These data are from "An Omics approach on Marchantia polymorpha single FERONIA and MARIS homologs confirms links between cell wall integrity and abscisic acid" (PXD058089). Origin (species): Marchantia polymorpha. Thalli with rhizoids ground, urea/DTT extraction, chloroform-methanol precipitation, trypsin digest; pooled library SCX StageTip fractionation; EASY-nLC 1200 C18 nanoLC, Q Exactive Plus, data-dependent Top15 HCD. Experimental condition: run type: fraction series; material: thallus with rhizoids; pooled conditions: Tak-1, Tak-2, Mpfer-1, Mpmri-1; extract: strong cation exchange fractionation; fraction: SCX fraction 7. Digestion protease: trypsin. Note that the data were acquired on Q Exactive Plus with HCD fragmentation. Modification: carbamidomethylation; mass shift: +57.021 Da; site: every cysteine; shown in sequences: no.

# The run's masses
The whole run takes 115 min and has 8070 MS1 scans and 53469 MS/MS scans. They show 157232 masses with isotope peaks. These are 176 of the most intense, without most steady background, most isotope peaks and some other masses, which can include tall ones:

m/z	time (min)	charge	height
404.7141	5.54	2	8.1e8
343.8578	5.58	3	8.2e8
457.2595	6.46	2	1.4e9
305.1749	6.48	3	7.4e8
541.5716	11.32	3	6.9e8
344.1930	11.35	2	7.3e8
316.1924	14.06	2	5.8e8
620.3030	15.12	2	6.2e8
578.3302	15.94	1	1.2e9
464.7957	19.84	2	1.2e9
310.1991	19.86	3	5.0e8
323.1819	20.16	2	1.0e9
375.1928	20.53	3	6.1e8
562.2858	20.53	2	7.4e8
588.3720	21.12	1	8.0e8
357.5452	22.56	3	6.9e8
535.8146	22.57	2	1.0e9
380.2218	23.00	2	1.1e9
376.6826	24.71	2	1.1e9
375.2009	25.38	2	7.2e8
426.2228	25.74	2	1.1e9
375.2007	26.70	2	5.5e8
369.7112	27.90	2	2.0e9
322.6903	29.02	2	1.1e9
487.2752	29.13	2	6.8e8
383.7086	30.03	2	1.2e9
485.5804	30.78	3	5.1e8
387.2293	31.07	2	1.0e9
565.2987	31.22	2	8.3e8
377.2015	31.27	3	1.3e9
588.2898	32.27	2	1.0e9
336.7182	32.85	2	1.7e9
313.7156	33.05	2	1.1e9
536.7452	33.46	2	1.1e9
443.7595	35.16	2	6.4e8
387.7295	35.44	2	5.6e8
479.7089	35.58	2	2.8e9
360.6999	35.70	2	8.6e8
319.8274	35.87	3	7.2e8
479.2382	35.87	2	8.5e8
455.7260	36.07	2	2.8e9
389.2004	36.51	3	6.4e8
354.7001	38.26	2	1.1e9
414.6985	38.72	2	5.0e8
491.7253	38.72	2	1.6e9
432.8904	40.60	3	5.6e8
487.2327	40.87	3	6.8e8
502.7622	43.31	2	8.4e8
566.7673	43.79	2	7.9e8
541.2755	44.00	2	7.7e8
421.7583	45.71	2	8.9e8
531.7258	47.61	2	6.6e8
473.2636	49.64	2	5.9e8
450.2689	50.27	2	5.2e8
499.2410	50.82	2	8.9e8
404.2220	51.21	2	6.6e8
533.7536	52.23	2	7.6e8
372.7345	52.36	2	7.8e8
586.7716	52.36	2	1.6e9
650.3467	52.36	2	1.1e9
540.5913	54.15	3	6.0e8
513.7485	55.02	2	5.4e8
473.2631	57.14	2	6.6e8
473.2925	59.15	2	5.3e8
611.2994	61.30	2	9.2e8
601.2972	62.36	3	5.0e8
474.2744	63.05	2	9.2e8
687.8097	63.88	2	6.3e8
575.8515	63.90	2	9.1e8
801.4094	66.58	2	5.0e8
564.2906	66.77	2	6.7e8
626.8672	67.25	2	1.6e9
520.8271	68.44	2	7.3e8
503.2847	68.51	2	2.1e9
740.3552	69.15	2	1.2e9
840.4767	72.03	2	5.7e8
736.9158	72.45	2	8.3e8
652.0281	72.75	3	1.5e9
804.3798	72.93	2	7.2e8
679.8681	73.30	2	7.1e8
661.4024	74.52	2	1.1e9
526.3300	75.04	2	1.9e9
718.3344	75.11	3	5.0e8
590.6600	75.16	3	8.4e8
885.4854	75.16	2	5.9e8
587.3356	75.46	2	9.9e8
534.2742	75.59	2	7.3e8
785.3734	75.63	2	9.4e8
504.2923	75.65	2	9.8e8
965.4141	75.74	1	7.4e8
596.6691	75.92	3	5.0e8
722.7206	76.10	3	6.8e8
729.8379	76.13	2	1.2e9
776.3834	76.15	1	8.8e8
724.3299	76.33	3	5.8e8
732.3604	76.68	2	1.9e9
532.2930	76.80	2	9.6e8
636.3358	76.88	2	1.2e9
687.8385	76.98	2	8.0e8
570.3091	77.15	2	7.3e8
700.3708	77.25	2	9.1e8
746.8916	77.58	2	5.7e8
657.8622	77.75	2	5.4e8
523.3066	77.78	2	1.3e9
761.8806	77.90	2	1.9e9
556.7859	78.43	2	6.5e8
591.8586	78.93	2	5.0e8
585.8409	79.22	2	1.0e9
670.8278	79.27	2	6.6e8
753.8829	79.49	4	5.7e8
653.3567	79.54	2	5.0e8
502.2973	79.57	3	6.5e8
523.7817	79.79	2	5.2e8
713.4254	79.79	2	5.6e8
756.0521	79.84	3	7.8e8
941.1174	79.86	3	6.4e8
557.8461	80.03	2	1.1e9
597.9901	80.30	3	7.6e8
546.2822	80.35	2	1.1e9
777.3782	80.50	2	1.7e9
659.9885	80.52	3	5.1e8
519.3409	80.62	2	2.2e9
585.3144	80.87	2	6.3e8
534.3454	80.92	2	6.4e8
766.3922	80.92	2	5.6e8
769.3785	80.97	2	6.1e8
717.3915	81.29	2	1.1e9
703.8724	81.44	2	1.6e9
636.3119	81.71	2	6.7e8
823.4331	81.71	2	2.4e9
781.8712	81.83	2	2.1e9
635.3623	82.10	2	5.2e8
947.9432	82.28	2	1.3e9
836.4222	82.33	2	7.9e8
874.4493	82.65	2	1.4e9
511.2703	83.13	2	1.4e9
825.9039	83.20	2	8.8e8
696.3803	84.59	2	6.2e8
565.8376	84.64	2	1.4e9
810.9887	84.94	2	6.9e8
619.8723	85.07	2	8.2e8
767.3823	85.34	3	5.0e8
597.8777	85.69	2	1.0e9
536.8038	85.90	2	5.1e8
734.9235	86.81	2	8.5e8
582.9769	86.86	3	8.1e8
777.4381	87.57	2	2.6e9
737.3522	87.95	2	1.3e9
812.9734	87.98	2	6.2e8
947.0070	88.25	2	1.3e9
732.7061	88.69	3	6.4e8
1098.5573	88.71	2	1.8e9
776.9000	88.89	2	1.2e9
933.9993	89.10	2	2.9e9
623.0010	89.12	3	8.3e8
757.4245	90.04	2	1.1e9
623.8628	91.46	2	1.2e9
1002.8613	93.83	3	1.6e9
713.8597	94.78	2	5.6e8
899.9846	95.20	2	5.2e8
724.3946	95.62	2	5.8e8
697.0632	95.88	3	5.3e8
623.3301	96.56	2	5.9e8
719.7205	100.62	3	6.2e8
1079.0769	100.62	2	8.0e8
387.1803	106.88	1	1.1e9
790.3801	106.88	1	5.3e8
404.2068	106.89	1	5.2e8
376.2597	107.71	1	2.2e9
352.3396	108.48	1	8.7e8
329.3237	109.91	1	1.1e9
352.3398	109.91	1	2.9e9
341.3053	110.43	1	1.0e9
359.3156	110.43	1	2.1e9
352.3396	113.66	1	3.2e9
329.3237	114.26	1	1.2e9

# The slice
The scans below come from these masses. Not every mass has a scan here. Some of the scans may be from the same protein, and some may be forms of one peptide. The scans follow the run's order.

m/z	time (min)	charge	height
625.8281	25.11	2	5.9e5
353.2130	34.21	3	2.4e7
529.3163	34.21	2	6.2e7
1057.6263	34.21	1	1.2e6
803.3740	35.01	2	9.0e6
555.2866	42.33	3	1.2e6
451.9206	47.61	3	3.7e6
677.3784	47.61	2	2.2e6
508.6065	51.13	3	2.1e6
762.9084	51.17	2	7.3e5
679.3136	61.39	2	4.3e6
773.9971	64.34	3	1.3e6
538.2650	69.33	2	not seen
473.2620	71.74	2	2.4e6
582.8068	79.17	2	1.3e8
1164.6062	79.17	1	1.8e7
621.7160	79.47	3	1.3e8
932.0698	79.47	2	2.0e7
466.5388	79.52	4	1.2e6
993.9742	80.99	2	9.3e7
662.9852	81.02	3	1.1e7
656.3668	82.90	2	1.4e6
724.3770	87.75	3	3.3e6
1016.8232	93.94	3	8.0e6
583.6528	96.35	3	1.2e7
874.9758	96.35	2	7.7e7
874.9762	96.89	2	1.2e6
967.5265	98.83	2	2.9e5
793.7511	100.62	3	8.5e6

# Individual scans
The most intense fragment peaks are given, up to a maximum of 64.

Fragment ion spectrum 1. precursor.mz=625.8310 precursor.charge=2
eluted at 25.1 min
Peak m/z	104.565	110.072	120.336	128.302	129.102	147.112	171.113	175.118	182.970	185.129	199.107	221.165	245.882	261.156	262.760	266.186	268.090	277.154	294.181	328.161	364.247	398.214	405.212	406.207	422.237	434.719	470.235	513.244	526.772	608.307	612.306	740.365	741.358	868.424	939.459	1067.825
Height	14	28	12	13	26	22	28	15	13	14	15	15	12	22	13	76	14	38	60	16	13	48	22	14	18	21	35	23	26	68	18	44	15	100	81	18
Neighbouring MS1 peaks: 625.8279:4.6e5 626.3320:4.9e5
Match: not identified

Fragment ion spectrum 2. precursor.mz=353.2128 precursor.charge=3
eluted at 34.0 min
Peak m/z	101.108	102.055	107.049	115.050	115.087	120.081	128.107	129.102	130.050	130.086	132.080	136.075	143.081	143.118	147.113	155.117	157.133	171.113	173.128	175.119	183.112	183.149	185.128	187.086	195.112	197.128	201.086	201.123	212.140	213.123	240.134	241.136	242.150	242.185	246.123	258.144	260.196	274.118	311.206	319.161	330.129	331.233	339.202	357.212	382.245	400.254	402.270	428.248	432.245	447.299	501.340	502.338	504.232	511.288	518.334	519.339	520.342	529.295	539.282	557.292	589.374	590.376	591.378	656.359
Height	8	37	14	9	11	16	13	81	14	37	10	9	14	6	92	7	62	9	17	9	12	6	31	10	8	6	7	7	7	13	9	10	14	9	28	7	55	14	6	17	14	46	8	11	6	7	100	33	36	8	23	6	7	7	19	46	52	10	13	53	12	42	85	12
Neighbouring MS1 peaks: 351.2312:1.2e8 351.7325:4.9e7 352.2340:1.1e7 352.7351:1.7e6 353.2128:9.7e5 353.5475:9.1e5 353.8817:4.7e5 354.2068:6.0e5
Match: KVEAEVAALK (prob. 99%)
Protein: Rhodanese domain-containing protein (Mp_6g00590, A0AAF6BM43)
Explained peaks: 402.270 -> y4, 147.113 -> y1, 129.102 -> y1-H2O, 260.196 -> y2, 557.292 -> b5, 331.233 -> y3, 130.086 -> y1-NH3, 102.055 -> immonium E, 428.248 -> b4, 501.340 -> y5, 242.150 -> VAA internal, 330.129 -> EAE internal, 539.282 -> b5-H2O, 656.359 -> b6, 357.212 -> b3, 529.295 -> a5, 242.185 -> y2-H2O, 339.202 -> b3-H2O, 101.108 -> a1, 400.254 -> a4

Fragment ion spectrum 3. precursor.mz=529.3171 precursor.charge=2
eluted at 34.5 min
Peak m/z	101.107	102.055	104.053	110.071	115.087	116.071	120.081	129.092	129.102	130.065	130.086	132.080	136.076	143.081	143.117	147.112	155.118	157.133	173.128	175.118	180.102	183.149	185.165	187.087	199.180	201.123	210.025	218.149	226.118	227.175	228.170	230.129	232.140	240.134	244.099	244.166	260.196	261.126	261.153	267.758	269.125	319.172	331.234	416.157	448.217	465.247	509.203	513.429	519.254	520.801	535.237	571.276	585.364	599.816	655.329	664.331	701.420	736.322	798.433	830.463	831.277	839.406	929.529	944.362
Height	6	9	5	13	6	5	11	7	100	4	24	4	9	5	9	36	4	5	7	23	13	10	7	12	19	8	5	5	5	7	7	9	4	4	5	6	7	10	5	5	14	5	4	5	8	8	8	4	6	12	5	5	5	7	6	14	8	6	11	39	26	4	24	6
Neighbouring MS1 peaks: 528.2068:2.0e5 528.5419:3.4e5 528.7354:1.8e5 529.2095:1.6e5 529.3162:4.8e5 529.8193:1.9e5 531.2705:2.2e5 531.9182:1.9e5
The same neutral mass as scan 2, in a different charge state and at about the same time. Recurring here: scan 2's y1, y2 and y3.
Match: KVEAEVAALK (prob. 99%)
Protein: Rhodanese domain-containing protein (Mp_6g00590, A0AAF6BM43)
Explained peaks: 129.102 -> y1-H2O, 830.463 -> y8, 147.112 -> y1, 130.086 -> y1-NH3, 929.529 -> y9, 520.801 -> prec-NH3 2+, 798.433 -> b8, 102.055 -> immonium E, 701.420 -> y7, 260.196 -> y2, 228.170 -> b2, 101.107 -> a1, 331.234 -> y3

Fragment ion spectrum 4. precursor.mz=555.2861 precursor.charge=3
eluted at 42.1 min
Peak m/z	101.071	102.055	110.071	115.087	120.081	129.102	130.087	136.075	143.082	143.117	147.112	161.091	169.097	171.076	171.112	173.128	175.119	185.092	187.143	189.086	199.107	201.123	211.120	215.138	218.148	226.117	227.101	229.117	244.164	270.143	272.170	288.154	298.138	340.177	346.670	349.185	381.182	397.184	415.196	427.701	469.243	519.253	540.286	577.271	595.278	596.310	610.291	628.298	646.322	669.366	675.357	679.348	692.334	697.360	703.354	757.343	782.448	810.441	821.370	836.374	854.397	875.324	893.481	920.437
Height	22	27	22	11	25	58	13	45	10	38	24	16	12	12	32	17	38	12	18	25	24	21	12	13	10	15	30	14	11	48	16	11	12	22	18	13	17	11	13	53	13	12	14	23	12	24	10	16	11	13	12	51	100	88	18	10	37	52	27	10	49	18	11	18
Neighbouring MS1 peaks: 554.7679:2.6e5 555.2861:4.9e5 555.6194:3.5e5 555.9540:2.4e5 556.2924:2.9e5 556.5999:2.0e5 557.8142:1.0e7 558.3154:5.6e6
Match: ARPAAETIPEAAAHTTG (prob. 90%)
Protein: Uncharacterized protein (Mp_3g02570, A0AAF6AWR2)
Explained peaks: 697.360 -> b7, 427.701 -> y9 2+, 810.441 -> b8, 679.348 -> b7-H2O, 854.397 -> y9, 782.448 -> a8, 102.055 -> immonium E, 596.310 -> b6, 577.271 -> PEAAAH internal, 340.177 -> b7-H2O 2+, 110.071 -> immonium H, 628.298 -> y7, 349.185 -> b7 2+, 669.366 -> a7, 415.196 -> y4, 298.138 -> PEA internal, 211.120 -> b2-NH3, 397.184 -> y4-H2O, 757.343 -> y8, 610.291 -> y7-H2O, 836.374 -> y9-H2O
Likely also present: STVEPSFADR [z=2] - 175.119 -> y1, 189.086 -> b2, 288.154 -> b3, 595.278 -> y5, 692.334 -> y6, 821.370 -> y7, 920.437 -> y8

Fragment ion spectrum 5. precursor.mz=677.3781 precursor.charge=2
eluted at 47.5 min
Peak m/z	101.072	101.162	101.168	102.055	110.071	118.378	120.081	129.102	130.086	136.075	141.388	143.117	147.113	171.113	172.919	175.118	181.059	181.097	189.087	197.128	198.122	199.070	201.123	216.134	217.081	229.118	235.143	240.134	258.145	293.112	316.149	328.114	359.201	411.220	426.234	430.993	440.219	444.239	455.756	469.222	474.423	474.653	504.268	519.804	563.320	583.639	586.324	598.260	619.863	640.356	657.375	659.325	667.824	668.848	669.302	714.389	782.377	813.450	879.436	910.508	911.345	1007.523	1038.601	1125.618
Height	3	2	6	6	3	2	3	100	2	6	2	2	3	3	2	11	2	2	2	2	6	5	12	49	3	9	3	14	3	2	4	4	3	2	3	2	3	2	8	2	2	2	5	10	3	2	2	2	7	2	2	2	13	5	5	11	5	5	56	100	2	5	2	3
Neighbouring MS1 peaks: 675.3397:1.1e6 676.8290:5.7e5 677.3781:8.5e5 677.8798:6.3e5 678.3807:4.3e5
Match: DLSKPVGALNPSR (prob. 99%)
Protein: DUF4704 domain-containing protein (Mp_6g16270, A0AAF6BSM7)
Explained peaks: 910.508 -> y9, 201.123 -> a2, 175.118 -> y1, 714.389 -> y7, 519.804 -> y10 2+, 229.118 -> b2, 455.756 -> y9 2+, 619.863 -> y12 2+, 813.450 -> y8, 316.149 -> b3, 359.201 -> y3, 1125.618 -> y11, 563.320 -> y11 2+, 426.234 -> b4-H2O, 444.239 -> b4, 1038.601 -> y10, 640.356 -> b6, 586.324 -> y5, 657.375 -> y6
Likely also present: ESEKPLAEYMR [z=2] - 217.081 -> b2, 469.222 -> y3, 598.260 -> y4, 669.302 -> y5, 879.436 -> y7, 1007.523 -> y8

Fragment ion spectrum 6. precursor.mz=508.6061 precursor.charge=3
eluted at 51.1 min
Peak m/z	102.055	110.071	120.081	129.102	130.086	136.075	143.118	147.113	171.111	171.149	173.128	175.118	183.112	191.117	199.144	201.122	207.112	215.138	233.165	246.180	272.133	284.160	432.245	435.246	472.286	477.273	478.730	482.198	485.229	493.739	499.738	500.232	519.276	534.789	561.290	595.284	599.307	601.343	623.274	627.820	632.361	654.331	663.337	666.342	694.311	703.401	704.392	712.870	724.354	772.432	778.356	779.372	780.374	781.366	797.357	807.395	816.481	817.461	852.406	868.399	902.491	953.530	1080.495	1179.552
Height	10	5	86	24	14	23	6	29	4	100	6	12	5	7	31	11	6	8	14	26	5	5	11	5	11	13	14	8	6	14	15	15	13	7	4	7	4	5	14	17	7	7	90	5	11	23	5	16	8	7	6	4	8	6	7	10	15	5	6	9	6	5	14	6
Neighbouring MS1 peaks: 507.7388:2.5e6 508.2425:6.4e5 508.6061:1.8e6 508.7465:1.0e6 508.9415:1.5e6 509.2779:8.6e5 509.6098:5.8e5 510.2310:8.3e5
Match: VVAGEDHLAISGEVK (prob. 99%)
Protein: DUF4704 domain-containing protein (Mp_6g16270, A0AAF6BSM7)
Explained peaks: 171.149 -> a2, 663.337 -> y13 2+, 199.144 -> b2, 147.113 -> y1, 246.180 -> y2, 129.102 -> y1-H2O, 703.401 -> y7, 627.820 -> y12 2+, 712.870 -> y14 2+, 816.481 -> y8, 130.086 -> y1-NH3, 477.273 -> y9 2+, 519.276 -> y5, 201.122 -> IS internal, 432.245 -> y4, 102.055 -> immonium E, 632.361 -> y6, 654.331 -> y13-H2O 2+, 534.789 -> y10 2+, 143.118 -> VA-CO internal, 173.128 -> IS-CO internal, 953.530 -> y9, 110.071 -> immonium H, 183.112 -> IS-H2O internal, 171.111 -> VA internal, 599.307 -> y11 2+

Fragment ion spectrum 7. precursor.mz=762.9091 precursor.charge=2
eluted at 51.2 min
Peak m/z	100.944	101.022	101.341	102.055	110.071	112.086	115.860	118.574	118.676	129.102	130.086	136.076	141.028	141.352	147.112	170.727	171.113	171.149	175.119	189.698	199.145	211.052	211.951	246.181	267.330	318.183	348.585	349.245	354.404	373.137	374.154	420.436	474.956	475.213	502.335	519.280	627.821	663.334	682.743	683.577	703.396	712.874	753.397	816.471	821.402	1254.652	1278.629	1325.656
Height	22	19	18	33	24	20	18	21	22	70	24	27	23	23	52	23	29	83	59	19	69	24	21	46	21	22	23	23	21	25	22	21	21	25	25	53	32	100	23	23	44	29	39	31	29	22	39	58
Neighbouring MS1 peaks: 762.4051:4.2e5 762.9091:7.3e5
Match: VVAGEDHLAISGEVK via the M+1 peak (prob. 99%)
Protein: DUF4704 domain-containing protein (Mp_6g16270, A0AAF6BSM7)
Explained peaks: 663.334 -> y13 2+, 171.149 -> a2, 129.102 -> y1-H2O, 199.145 -> b2, 1325.656 -> y13, 519.280 -> y5, 147.112 -> y1, 246.181 -> y2, 703.396 -> y7, 753.397 -> prec-H2O 2+, 1278.629 -> b13, 102.055 -> immonium E, 627.821 -> y12 2+, 816.471 -> y8, 821.402 -> b8, 712.874 -> y14 2+, 171.113 -> VA internal, 373.137 -> AGED internal, 130.086 -> y1-NH3, 110.071 -> immonium H, 1254.652 -> y12

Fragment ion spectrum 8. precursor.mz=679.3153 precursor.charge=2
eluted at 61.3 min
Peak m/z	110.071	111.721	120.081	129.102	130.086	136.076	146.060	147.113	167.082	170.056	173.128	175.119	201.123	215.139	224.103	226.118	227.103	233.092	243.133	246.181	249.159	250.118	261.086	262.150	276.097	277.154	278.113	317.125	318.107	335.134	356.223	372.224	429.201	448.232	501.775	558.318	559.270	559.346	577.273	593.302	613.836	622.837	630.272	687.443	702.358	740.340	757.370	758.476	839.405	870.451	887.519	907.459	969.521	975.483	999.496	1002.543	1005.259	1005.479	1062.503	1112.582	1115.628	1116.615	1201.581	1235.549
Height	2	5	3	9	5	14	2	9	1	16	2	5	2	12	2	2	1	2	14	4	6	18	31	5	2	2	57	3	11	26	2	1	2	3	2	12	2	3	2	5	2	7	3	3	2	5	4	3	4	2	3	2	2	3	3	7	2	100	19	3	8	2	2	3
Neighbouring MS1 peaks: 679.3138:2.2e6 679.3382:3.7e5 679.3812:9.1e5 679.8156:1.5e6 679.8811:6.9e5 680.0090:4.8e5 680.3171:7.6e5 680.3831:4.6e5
Match: unknown
Seems to contain ions of: LELDEAKAEIVK [z=2] - 147.113 -> y1, 243.133 -> b2, 246.181 -> y2, 559.346 -> y5, 687.443 -> y6, 758.476 -> y7, 870.451 -> b8, 887.519 -> y8, 999.496 -> b9, 1002.543 -> y9, 1112.582 -> b10, 1115.628 -> y10

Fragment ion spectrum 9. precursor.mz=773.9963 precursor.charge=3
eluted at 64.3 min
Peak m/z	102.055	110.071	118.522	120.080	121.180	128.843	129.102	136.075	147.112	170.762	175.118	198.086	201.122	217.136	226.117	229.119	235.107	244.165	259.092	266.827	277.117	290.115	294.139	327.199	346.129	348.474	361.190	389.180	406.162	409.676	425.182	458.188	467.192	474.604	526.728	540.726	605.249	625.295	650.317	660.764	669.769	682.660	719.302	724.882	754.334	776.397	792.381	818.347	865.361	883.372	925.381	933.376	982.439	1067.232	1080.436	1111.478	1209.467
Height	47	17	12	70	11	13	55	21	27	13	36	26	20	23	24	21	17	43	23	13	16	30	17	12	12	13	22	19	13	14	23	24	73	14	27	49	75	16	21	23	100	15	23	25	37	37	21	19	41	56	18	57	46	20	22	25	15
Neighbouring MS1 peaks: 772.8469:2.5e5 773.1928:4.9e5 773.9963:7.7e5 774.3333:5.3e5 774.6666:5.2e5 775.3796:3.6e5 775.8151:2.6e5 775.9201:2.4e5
Match: GTDHHGAAADFEEVEEVTT[+79.9663]PK (prob. 95%)
Protein: DUF4704 domain-containing protein (Mp_6g16270, A0AAF6BSM7)
Explained peaks: 669.769 -> b13 2+, 605.249 -> b6, 467.192 -> b10 2+, 120.080 -> immonium F, 933.376 -> b10, 883.372 -> y7, 129.102 -> y1-H2O, 540.726 -> b11 2+, 102.055 -> immonium E, 982.439 -> y8, 244.165 -> y2, 865.361 -> y7-H2O, 754.334 -> y6, 147.112 -> y1, 1111.478 -> y9, 458.188 -> b10-H2O 2+, 425.182 -> y3, 259.092 -> EE internal, 719.302 -> b14 2+, 660.764 -> b13-H2O 2+, 1080.436 -> b11, 229.119 -> EV internal, 201.122 -> VT internal, 818.347 -> b9, 110.071 -> immonium H, 625.295 -> y5, 277.117 -> FE internal, 1209.467 -> b12, 409.676 -> b9 2+, 406.162 -> FEE internal, 327.199 -> y3-H3PO4

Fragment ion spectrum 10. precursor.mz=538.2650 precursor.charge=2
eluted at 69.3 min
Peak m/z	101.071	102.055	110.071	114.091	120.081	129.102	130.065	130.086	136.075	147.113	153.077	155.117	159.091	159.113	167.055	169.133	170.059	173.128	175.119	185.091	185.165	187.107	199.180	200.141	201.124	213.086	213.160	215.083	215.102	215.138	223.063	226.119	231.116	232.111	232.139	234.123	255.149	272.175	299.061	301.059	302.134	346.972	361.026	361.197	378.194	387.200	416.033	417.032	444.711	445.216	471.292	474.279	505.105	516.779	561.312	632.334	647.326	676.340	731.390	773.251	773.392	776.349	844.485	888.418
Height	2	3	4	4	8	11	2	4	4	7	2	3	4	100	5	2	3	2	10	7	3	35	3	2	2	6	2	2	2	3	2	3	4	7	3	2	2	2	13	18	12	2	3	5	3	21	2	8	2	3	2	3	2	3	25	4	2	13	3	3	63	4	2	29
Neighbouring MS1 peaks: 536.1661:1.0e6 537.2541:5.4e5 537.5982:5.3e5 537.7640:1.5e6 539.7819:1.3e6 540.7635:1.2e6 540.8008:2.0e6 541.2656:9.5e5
Match: SVDPDSLWR via the M+1 peak (prob. 99%)
Protein: DUF4704 domain-containing protein (Mp_6g16270, A0AAF6BSM7)
Explained peaks: 159.113 -> a2, 773.392 -> y6, 187.107 -> b2, 888.418 -> y7, 561.312 -> y4, 387.200 -> y6 2+, 676.340 -> y5, 302.134 -> b3, 175.119 -> y1, 185.091 -> DP-CO internal, 213.086 -> DP internal, 361.197 -> y2, 159.091 -> immonium W, 378.194 -> y6-H2O 2+, 445.216 -> y7 2+ iso1, 474.279 -> y3, 215.102 -> VD internal, 444.711 -> y7 2+, 201.124 -> SL internal, 173.128 -> SL-CO internal

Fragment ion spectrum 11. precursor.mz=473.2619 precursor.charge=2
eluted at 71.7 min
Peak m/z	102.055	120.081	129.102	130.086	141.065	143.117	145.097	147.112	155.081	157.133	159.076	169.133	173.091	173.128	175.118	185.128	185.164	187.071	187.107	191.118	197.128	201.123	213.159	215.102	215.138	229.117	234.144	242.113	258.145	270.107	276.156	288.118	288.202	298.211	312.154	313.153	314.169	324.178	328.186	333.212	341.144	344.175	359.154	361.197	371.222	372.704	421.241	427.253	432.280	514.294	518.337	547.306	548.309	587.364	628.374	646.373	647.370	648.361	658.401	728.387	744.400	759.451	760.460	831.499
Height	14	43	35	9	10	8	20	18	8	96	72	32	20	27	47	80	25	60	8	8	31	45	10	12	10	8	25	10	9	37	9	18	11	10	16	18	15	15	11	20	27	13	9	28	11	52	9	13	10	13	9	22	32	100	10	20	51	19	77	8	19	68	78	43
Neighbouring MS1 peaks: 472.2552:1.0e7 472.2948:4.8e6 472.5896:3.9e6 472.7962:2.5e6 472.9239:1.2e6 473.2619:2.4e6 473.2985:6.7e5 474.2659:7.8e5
Match: DATAIIWR (prob. 99%)
Protein: DUF4704 domain-containing protein (Mp_6g16270, A0AAF6BSM7)
Explained peaks: 587.364 -> y4, 658.401 -> y5, 159.076 -> a2, 759.451 -> y6, 187.071 -> b2, 175.118 -> y1, 270.107 -> b3-H2O, 361.197 -> y2, 341.144 -> b4-H2O, 288.118 -> b3, 371.222 -> y6-H2O 2+, 359.154 -> b4
Likely also present: LALVDVVSK [z=2] - 147.112 -> y1, 185.128 -> b2, 234.144 -> y2, 298.211 -> b3, 333.212 -> y3, 432.280 -> y4, 547.306 -> y5, 646.373 -> y6

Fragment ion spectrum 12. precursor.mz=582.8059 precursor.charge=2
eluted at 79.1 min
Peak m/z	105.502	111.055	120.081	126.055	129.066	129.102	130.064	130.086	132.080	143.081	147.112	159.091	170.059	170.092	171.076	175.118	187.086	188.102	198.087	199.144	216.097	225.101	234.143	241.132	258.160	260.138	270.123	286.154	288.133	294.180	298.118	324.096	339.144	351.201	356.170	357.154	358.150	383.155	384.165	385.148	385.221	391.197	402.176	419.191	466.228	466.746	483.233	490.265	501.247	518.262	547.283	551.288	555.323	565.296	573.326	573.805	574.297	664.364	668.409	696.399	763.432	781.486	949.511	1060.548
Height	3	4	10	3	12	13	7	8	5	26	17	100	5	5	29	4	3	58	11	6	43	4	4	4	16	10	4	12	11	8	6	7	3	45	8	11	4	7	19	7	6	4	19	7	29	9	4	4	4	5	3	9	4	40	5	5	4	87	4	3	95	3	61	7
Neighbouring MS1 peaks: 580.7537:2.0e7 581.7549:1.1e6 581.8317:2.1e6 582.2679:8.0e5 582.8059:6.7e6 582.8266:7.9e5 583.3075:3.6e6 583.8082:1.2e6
Match: NTWVVVDGFK (prob. 99%)
Protein: Rhodanese domain-containing protein (Mp_6g00590, A0AAF6BM43)
Explained peaks: 159.091 -> immonium W, 763.432 -> y7, 664.364 -> y6, 949.511 -> y8, 188.102 -> a2, 351.201 -> y3, 216.097 -> b2, 565.296 -> y5, 466.228 -> y4, 384.165 -> b3-H2O, 402.176 -> b3, 147.112 -> y1, 258.160 -> WV-CO internal, 129.102 -> y1-H2O, 286.154 -> WV internal, 288.133 -> TW internal, 198.087 -> b2-H2O, 120.081 -> immonium F, 260.138 -> TW-CO internal, 466.746 -> y8-NH3 2+, 130.086 -> y1-NH3, 294.180 -> y2, 419.191 -> VDGF internal, 385.148 -> b3-NH3, 199.144 -> VV internal, 385.221 -> WVV internal, 483.233 -> b4-H2O, 501.247 -> b4, 270.123 -> TW-H2O internal, 547.283 -> y5-H2O

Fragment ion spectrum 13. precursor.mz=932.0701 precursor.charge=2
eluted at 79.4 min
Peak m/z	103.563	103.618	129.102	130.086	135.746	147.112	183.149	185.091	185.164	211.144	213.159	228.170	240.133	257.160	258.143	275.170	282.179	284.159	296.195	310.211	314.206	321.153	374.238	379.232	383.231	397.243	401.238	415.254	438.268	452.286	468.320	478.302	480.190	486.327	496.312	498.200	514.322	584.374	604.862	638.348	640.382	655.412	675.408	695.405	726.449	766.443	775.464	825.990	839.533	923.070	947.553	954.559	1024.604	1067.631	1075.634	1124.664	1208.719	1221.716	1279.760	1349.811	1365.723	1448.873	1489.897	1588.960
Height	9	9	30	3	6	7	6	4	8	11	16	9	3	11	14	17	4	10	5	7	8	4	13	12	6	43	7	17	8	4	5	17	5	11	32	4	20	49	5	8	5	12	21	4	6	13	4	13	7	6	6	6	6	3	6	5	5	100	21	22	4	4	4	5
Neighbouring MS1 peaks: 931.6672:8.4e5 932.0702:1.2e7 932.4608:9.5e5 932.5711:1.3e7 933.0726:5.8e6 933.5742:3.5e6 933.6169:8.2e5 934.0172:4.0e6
Match: VLTTVKPGIDIAAPLVQK (prob. 99%)
Protein: Rhodanese domain-containing protein (Mp_6g00590, A0AAF6BM43)
Explained peaks: 1221.716 -> y12, 584.374 -> y5, 397.243 -> b4-H2O, 496.312 -> b5-H2O, 129.102 -> y1-H2O, 1349.811 -> y13, 1279.760 -> b13, 675.408 -> y13 2+, 514.322 -> b5, 275.170 -> y2, 415.254 -> b4, 213.159 -> b2, 258.143 -> y2-NH3, 374.238 -> y3, 825.990 -> y16 2+, 655.412 -> y6, 211.144 -> PL internal, 257.160 -> y2-H2O, 486.327 -> a5, 228.170 -> VK internal, 185.164 -> a2, 314.206 -> b3, 438.268 -> PLVQ internal, 147.112 -> y1, 839.533 -> y8, 310.211 -> PLV internal, 183.149 -> PL-CO internal, 726.449 -> y7, 1024.604 -> b10, 954.559 -> y9, 604.862 -> b12 2+, 1124.664 -> y11, 296.195 -> b3-H2O, 1588.960 -> b16, 1208.719 -> b12, 640.382 -> b13 2+, 1489.897 -> b15, 775.464 -> y15 2+, 282.179 -> APL internal, 1448.873 -> y14, 240.133 -> AAP internal, 130.086 -> y1-NH3

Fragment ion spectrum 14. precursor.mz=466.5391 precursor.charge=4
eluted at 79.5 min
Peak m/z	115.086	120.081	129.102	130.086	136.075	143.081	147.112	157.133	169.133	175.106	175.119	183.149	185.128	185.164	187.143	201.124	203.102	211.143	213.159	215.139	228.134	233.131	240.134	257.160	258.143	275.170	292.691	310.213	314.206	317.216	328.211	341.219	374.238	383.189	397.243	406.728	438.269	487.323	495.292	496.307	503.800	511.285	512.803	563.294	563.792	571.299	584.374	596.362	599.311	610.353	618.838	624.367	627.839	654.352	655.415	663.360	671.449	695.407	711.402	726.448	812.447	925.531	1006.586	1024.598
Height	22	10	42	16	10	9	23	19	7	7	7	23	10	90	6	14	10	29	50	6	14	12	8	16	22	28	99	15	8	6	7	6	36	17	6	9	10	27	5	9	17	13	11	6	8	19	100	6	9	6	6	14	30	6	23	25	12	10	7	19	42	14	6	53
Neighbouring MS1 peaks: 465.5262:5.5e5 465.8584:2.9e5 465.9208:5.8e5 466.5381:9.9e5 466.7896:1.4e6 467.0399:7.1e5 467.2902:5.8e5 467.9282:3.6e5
Same neutral mass as scan 13, in a different charge state and at about the same time. Shared peaks include that scan's b3, b10, y1, y2, y3, y5, y6 and y7.
Match: VLTTVKPGIDIAAPLVQK (prob. 99%)
Protein: Rhodanese domain-containing protein (Mp_6g00590, A0AAF6BM43)
Explained peaks: 584.374 -> y5, 292.691 -> y5 2+, 185.164 -> a2, 1024.598 -> b10, 213.159 -> b2, 129.102 -> y1-H2O, 374.238 -> y3, 211.143 -> PL internal, 275.170 -> y2, 487.323 -> y4, 183.149 -> PL-CO internal, 655.415 -> y6, 147.112 -> y1, 258.143 -> y2-NH3, 115.086 -> AA-CO internal, 726.448 -> y7, 157.133 -> IA-CO internal, 383.189 -> PGID internal, 503.800 -> b10-H2O 2+, 130.086 -> y1-NH3, 257.160 -> y2-H2O, 310.213 -> PLV internal, 228.134 -> VQ internal, 201.124 -> TV internal, 512.803 -> b10 2+, 185.128 -> IA internal, 438.269 -> PLVQ internal, 203.102 -> TT internal, 143.081 -> AA internal, 496.307 -> b5-H2O, 240.134 -> AAP internal, 314.206 -> b3, 175.106 -> TT-CO internal, 328.211 -> y6 2+, 397.243 -> b4-H2O, 1006.586 -> b10-H2O, 341.219 -> LVQ internal, 187.143 -> LT-CO internal, 215.139 -> LT internal

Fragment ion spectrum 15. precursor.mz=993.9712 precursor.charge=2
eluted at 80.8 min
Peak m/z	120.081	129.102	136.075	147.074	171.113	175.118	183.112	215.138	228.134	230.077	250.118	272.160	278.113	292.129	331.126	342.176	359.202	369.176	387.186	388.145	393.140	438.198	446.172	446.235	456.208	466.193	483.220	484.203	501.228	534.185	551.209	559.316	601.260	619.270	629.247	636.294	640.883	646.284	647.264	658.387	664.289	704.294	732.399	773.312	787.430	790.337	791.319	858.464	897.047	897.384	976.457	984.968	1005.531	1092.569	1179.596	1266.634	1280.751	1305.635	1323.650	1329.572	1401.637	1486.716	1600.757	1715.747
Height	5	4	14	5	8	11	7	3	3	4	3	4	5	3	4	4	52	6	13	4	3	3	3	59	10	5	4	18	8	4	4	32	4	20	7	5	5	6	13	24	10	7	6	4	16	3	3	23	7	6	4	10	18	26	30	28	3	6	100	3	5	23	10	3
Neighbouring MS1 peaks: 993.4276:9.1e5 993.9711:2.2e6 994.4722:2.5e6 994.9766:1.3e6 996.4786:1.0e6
Match: LGTDNYGSSSFAEVLSPSR (prob. 99%)
Protein: Rhodanese domain-containing protein (Mp_6g00590, A0AAF6BM43)
Explained peaks: 1323.650 -> y13, 446.235 -> y4, 359.202 -> y3, 559.316 -> y5, 1179.596 -> y11, 1266.634 -> y12, 1092.569 -> y10, 658.387 -> y6, 1486.716 -> y14, 858.464 -> y8, 1005.531 -> y9, 484.203 -> b5-NH3, 787.430 -> y7, 136.075 -> immonium Y, 647.264 -> b6-NH3, 387.186 -> b4, 175.118 -> y1, 1600.757 -> y15, 664.289 -> b6, 984.968 -> prec-H2O 2+, 501.228 -> b5, 171.113 -> b2, 704.294 -> b7-NH3, 646.284 -> b6-H2O, 369.176 -> b4-H2O, 1305.635 -> y13-H2O, 120.081 -> immonium F, 278.113 -> NY internal, 636.294 -> a6, 388.145 -> GTDN internal, 272.160 -> b3, 483.220 -> b5-H2O, 342.176 -> y3-NH3, 230.077 -> DN internal, 331.126 -> TDN internal, 250.118 -> NY-CO internal, 393.140 -> DNY internal, 790.337 -> b8-H2O, 791.319 -> b8-NH3

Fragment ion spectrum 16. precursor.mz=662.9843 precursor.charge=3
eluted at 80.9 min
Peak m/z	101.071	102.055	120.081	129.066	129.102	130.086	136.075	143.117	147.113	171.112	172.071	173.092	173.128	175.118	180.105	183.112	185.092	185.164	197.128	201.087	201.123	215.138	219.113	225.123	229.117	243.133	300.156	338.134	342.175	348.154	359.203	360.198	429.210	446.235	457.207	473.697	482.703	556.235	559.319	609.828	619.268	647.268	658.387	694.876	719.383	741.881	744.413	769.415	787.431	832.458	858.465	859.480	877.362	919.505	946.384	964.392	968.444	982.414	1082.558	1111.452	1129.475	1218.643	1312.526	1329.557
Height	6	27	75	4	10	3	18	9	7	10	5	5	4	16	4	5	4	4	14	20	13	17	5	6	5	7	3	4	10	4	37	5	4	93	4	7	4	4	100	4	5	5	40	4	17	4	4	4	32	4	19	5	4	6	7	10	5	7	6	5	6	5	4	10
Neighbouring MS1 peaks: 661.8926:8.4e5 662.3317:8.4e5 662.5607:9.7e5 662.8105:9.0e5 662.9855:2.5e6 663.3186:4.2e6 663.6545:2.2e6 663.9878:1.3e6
The same neutral mass as scan 15, at another charge and at about the same time. Shared peaks include scan 15's b2, y1, y3, y4, y5, y6, y7 and y8.
Match: LGTDNYGSSSFAEVLSPSR (prob. 99%)
Protein: Rhodanese domain-containing protein (Mp_6g00590, A0AAF6BM43)
Explained peaks: 559.319 -> y5, 446.235 -> y4, 120.081 -> immonium F, 658.387 -> y6, 359.203 -> y3, 787.431 -> y7, 102.055 -> immonium E, 201.087 -> AE internal, 858.465 -> y8, 136.075 -> immonium Y, 175.118 -> y1, 201.123 -> LS internal, 171.112 -> b2, 964.392 -> b10-H2O, 342.175 -> y3-NH3, 1329.557 -> b13, 143.117 -> a2, 982.414 -> b10, 1129.475 -> b11, 229.117 -> EV internal, 647.268 -> b6-NH3, 173.092 -> AE-CO internal, 183.112 -> LS-H2O internal, 219.113 -> FA internal, 429.210 -> y4-NH3, 173.128 -> LS-CO internal, 1312.526 -> b13-NH3, 348.154 -> FAE internal, 877.362 -> b9-H2O, 769.415 -> y7-H2O, 180.105 -> y3 2+, 185.092 -> SP internal, 300.156 -> AEV internal

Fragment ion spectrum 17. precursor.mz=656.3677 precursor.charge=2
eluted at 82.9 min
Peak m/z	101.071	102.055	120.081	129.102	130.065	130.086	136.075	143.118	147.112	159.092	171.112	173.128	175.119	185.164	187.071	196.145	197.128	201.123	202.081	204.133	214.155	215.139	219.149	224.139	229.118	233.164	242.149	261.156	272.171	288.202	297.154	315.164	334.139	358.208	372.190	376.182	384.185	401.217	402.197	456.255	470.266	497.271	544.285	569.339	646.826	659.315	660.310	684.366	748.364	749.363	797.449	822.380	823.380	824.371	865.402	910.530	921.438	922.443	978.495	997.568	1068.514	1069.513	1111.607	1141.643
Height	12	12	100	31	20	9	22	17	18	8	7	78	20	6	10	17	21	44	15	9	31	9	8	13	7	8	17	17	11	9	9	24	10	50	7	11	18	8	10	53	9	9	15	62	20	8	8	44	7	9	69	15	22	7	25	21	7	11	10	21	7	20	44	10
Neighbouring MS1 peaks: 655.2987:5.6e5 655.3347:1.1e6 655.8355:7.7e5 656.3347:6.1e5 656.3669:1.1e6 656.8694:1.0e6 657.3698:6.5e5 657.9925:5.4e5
Match: SINSLLDLPSPR (prob. 99%)
Protein: DUF4704 domain-containing protein (Mp_6g16270, A0AAF6BSM7)
Explained peaks: 173.128 -> a2, 797.449 -> y7, 569.339 -> y5, 456.255 -> y4, 684.366 -> y6, 201.123 -> b2, 1111.607 -> y10, 315.164 -> b3, 910.530 -> y8, 997.568 -> y9, 175.119 -> y1, 384.185 -> b4-H2O, 202.081 -> NS internal, 272.171 -> y2, 402.197 -> b4, 297.154 -> b3-H2O, 497.271 -> b5-H2O, 229.118 -> LD internal

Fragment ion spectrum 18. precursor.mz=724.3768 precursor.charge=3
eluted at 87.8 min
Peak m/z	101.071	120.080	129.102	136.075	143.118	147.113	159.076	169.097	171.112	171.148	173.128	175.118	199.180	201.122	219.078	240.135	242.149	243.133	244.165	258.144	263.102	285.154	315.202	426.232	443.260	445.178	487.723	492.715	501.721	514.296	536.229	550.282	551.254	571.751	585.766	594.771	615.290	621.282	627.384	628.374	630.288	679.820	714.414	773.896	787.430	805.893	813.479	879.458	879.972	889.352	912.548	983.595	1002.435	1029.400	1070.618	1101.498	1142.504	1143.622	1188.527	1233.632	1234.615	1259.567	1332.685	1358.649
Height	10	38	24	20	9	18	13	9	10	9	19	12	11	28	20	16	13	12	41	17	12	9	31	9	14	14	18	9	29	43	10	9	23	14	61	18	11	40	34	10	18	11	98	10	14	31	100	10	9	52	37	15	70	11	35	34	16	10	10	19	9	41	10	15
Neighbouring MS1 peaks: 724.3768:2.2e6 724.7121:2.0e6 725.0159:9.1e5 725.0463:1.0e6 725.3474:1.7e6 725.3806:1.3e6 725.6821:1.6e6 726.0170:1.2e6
Match: TEERDEELVSAVVSLAQAPK (prob. 99%)
Protein: DUF4704 domain-containing protein (Mp_6g16270, A0AAF6BSM7)
Explained peaks: 813.479 -> y8, 714.414 -> y7, 1002.435 -> b8, 585.766 -> b10-H2O 2+, 889.352 -> b7, 514.296 -> y5, 1259.567 -> b11, 244.165 -> y2, 621.282 -> b11-H2O 2+, 912.548 -> y9, 1070.618 -> y11, 627.384 -> y6, 1101.498 -> b9, 315.202 -> y3, 501.721 -> b8 2+, 201.122 -> SL internal, 129.102 -> y1-H2O, 551.254 -> b9 2+, 173.128 -> SL-CO internal, 594.771 -> b10 2+, 630.288 -> b11 2+, 147.113 -> y1, 258.144 -> VSA internal, 240.135 -> VSA-H2O internal, 983.595 -> y10, 1358.649 -> b12, 443.260 -> y4, 445.178 -> b7 2+, 159.076 -> SA internal, 243.133 -> EL internal, 679.820 -> b12 2+, 101.071 -> immonium Q, 1188.527 -> b10, 171.112 -> AV internal, 169.097 -> AP internal, 143.118 -> AV-CO internal, 426.232 -> y4-NH3, 492.715 -> b8-H2O 2+

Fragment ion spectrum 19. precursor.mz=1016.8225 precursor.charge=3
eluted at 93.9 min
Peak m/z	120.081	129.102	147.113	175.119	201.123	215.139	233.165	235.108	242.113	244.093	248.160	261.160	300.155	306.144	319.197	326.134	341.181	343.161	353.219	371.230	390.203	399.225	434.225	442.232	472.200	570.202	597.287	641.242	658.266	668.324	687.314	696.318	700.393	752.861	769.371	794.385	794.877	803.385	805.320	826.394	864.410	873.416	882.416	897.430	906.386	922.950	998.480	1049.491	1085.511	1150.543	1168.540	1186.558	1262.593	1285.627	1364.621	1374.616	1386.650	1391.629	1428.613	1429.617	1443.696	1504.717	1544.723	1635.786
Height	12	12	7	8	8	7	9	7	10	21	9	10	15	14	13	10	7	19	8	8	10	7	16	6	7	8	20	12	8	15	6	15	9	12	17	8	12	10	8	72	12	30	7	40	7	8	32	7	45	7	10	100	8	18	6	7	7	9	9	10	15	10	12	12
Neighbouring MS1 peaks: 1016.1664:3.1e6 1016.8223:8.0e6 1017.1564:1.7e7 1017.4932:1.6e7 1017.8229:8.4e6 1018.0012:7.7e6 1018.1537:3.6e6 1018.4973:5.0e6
Match: QDVEDAFTKVEEITGTVTSTAGTAYDATK (prob. 99%)
Protein: Rhodanese domain-containing protein (Mp_6g00590, A0AAF6BM43)
Explained peaks: 1186.558 -> y12, 826.394 -> y8, 1085.511 -> y11, 897.430 -> y9, 998.480 -> y10, 873.416 -> b16-H2O 2+, 244.093 -> b2, 597.287 -> y5, 343.161 -> b3, 1285.627 -> y13, 769.371 -> y7, 434.225 -> y4, 696.318 -> b12 2+, 668.324 -> y6, 1443.696 -> y15, 319.197 -> y3, 120.081 -> immonium F, 641.242 -> b6-NH3, 752.861 -> b13 2+, 794.877 -> b14-NH3 2+, 129.102 -> y1-H2O, 1504.717 -> b13, 1168.540 -> y12-H2O, 326.134 -> b3-NH3, 803.385 -> b14 2+, 248.160 -> y2, 1391.629 -> b12, 570.202 -> b5-NH3, 1262.593 -> b11, 794.385 -> b14-H2O 2+, 201.123 -> TV internal, 922.950 -> b17-H2O 2+, 658.266 -> b6, 215.139 -> IT internal, 235.108 -> AY internal, 1374.616 -> b12-NH3, 472.200 -> b4, 147.113 -> y1, 882.416 -> b16 2+, 906.386 -> b8, 687.314 -> b12-H2O 2+

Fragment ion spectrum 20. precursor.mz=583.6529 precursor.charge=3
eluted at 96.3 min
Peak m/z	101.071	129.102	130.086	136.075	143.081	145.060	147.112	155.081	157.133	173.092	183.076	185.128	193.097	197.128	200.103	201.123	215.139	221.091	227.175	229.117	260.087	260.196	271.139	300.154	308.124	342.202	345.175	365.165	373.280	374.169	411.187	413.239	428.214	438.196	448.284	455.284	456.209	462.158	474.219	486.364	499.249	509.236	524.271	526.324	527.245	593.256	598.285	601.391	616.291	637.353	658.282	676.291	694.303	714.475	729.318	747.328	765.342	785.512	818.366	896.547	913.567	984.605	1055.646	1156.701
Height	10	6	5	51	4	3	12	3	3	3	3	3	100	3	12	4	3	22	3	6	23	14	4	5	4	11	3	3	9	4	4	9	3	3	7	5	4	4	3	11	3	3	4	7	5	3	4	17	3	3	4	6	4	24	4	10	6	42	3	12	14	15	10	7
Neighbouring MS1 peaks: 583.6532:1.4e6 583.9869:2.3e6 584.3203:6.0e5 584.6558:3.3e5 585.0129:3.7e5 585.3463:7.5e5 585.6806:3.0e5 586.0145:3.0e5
Match: GYSGDLTAAQALDLLLK (prob. 99%)
Protein: Rhodanese domain-containing protein (Mp_6g00590, A0AAF6BM43)
Explained peaks: 193.097 -> a2, 136.075 -> immonium Y, 785.512 -> y7, 714.475 -> y6, 260.087 -> SGD internal, 221.091 -> b2, 601.391 -> y5, 984.605 -> y9, 260.196 -> y2, 913.567 -> y8, 147.112 -> y1, 200.103 -> AQ internal, 896.547 -> y8-NH3, 486.364 -> y4, 342.202 -> LDL internal, 101.071 -> immonium Q, 1055.646 -> y10, 747.328 -> b8-H2O, 413.239 -> ALDL internal, 373.280 -> y3, 1156.701 -> y11, 448.284 -> y8-H2O 2+, 229.117 -> DL internal, 129.102 -> y1-H2O, 676.291 -> b7-H2O, 765.342 -> b8, 300.154 -> ALD internal, 130.086 -> y1-NH3, 455.284 -> LDLL internal, 143.081 -> AA internal, 308.124 -> b3, 462.158 -> b5-H2O, 201.123 -> DL-CO internal, 271.139 -> AAQ internal, 694.303 -> b7, 173.092 -> TA internal, 157.133 -> AL-CO internal, 145.060 -> SG internal, 428.214 -> QALD internal, 227.175 -> LL internal, 818.366 -> b9-H2O, 215.139 -> LT internal, 185.128 -> AL internal, 593.256 -> b6, 155.081 -> TA-H2O internal, 197.128 -> LT-H2O internal

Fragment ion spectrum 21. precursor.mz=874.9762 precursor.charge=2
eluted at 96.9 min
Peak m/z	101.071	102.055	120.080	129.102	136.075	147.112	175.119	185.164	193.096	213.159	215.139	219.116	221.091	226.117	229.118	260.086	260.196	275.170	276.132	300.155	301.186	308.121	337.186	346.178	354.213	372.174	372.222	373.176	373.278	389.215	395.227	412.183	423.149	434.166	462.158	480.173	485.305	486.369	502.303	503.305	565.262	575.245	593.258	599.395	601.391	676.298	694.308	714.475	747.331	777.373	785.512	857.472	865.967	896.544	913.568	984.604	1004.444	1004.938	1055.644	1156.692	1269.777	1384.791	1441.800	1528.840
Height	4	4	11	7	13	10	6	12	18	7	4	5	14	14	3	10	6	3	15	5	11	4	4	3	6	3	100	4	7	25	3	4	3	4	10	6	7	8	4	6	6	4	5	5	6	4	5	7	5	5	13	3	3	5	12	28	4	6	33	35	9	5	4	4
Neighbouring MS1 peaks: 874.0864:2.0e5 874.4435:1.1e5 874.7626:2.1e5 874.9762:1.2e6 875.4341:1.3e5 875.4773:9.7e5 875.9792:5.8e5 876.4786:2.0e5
Same neutral mass as scan 20, at another charge. The peaks in common include scan 20's y4, y5, y6, y7, y8, y9, y10 and y11.
Match: GYSGDLTAAQALDLLLK (prob. 99%)
Protein: Rhodanese domain-containing protein (Mp_6g00590, A0AAF6BM43)
Explained peaks: 1156.692 -> y11, 1055.644 -> y10, 984.604 -> y9, 193.096 -> a2, 221.091 -> b2, 785.512 -> y7, 136.075 -> immonium Y, 913.568 -> y8, 147.112 -> y1, 260.086 -> SGD internal, 462.158 -> b5-H2O, 1269.777 -> y12, 486.369 -> y4, 129.102 -> y1-H2O, 714.475 -> y6, 373.278 -> y3, 601.391 -> y5, 565.262 -> a6, 480.173 -> b5, 260.196 -> y2, 593.258 -> b6, 694.308 -> b7, 747.331 -> b8-H2O, 300.155 -> ALD internal, 896.544 -> y8-NH3, 1384.791 -> y13, 1528.840 -> y15, 1441.800 -> y14, 676.298 -> b7-H2O, 308.121 -> b3, 101.071 -> immonium Q, 215.139 -> LT internal, 575.245 -> b6-H2O, 865.967 -> prec-H2O 2+, 423.149 -> YSGD internal, 229.118 -> DL internal

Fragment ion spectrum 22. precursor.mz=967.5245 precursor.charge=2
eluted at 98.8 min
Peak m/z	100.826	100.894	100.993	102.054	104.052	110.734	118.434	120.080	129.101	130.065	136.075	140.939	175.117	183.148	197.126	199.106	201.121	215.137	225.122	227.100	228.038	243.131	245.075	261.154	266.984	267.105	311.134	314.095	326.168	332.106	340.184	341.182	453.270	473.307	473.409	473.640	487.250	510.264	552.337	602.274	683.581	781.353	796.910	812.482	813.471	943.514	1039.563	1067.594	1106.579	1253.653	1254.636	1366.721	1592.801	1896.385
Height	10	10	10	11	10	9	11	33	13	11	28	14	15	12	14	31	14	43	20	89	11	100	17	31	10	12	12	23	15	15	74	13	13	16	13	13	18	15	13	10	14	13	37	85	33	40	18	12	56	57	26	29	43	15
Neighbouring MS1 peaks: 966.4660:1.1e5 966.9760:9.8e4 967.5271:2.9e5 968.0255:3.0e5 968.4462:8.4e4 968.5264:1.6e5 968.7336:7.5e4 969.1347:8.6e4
Match: ELVPELFYMPEILVNK (prob. 99%)
Protein: DUF4704 domain-containing protein (Mp_6g16270, A0AAF6BSM7)
Explained peaks: 243.131 -> b2, 227.100 -> PE internal, 812.482 -> y7, 340.184 -> PEL internal, 1253.653 -> y10, 1106.579 -> y9, 1592.801 -> y13, 215.137 -> a2, 943.514 -> y8, 796.910 -> y13 2+, 120.080 -> immonium F, 199.106 -> PE-CO internal, 261.154 -> y2, 1366.721 -> y11, 136.075 -> immonium Y, 225.122 -> b2-H2O, 487.250 -> PELF internal, 473.307 -> y4, 326.168 -> VPE internal, 197.126 -> VP internal, 781.353 -> PELFYM internal, 552.337 -> PEILV internal, 129.101 -> y1-H2O, 311.134 -> FY internal, 102.054 -> a1, 104.052 -> immonium M

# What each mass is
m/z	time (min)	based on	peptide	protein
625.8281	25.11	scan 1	unlabelled	-
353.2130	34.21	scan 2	KVEAEVAALK	Rhodanese domain-containing protein (A0AAF6BM43)
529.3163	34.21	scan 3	KVEAEVAALK	Rhodanese domain-containing protein (A0AAF6BM43)
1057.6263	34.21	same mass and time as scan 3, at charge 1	KVEAEVAALK	Rhodanese domain-containing protein (A0AAF6BM43)
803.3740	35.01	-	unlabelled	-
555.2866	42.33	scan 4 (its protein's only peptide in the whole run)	ARPAAETIPEAAAHTTG	Uncharacterized protein (A0AAF6AWR2) (rests on one peptide)
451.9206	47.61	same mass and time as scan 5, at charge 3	DLSKPVGALNPSR	DUF4704 domain-containing protein (A0AAF6BSM7)
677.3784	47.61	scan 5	DLSKPVGALNPSR	DUF4704 domain-containing protein (A0AAF6BSM7)
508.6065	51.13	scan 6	VVAGEDHLAISGEVK	DUF4704 domain-containing protein (A0AAF6BSM7)
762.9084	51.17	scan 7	VVAGEDHLAISGEVK via the M+1 peak	DUF4704 domain-containing protein (A0AAF6BSM7)
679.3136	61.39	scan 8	unlabelled	-
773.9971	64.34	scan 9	GTDHHGAAADFEEVEEVTT[+79.9663]PK	DUF4704 domain-containing protein (A0AAF6BSM7)
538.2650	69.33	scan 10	SVDPDSLWR via the M+1 peak	DUF4704 domain-containing protein (A0AAF6BSM7)
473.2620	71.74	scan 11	DATAIIWR	DUF4704 domain-containing protein (A0AAF6BSM7)
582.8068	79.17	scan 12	NTWVVVDGFK	Rhodanese domain-containing protein (A0AAF6BM43)
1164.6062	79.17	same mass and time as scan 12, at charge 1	NTWVVVDGFK	Rhodanese domain-containing protein (A0AAF6BM43)
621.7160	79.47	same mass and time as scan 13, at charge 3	VLTTVKPGIDIAAPLVQK	Rhodanese domain-containing protein (A0AAF6BM43)
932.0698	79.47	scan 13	VLTTVKPGIDIAAPLVQK	Rhodanese domain-containing protein (A0AAF6BM43)
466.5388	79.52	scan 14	VLTTVKPGIDIAAPLVQK	Rhodanese domain-containing protein (A0AAF6BM43)
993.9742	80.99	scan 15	LGTDNYGSSSFAEVLSPSR	Rhodanese domain-containing protein (A0AAF6BM43)
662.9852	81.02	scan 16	LGTDNYGSSSFAEVLSPSR	Rhodanese domain-containing protein (A0AAF6BM43)
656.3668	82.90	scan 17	SINSLLDLPSPR	DUF4704 domain-containing protein (A0AAF6BSM7)
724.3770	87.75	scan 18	TEERDEELVSAVVSLAQAPK	DUF4704 domain-containing protein (A0AAF6BSM7)
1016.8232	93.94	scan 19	QDVEDAFTKVEEITGTVTSTAGTAYDATK	Rhodanese domain-containing protein (A0AAF6BM43)
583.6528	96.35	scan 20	GYSGDLTAAQALDLLLK	Rhodanese domain-containing protein (A0AAF6BM43)
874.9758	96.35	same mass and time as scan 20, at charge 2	GYSGDLTAAQALDLLLK	Rhodanese domain-containing protein (A0AAF6BM43)
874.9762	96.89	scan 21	GYSGDLTAAQALDLLLK	Rhodanese domain-containing protein (A0AAF6BM43)
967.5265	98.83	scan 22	ELVPELFYMPEILVNK	DUF4704 domain-containing protein (A0AAF6BSM7)
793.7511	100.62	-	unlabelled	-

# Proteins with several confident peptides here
- Scans 2, 3, 12, 13, 14, 15, 16, 19, 20 and 21: 6 peptides of Rhodanese domain-containing protein (Mp_6g00590, A0AAF6BM43). These scans cover residues 83-111, 117-134, 232-248, 299-308, 345-354 and 364-382 of its 404 residues.
- Scans 5, 6, 7, 9, 10, 11, 17, 18 and 22: 8 peptides of DUF4704 domain-containing protein (Mp_6g16270, A0AAF6BSM7). These scans cover residues 389-403, 984-1003, 1666-1677, 2238-2258, 2564-2576, 2655-2670, 2966-2973 and 3139-3147 of its 3271 residues.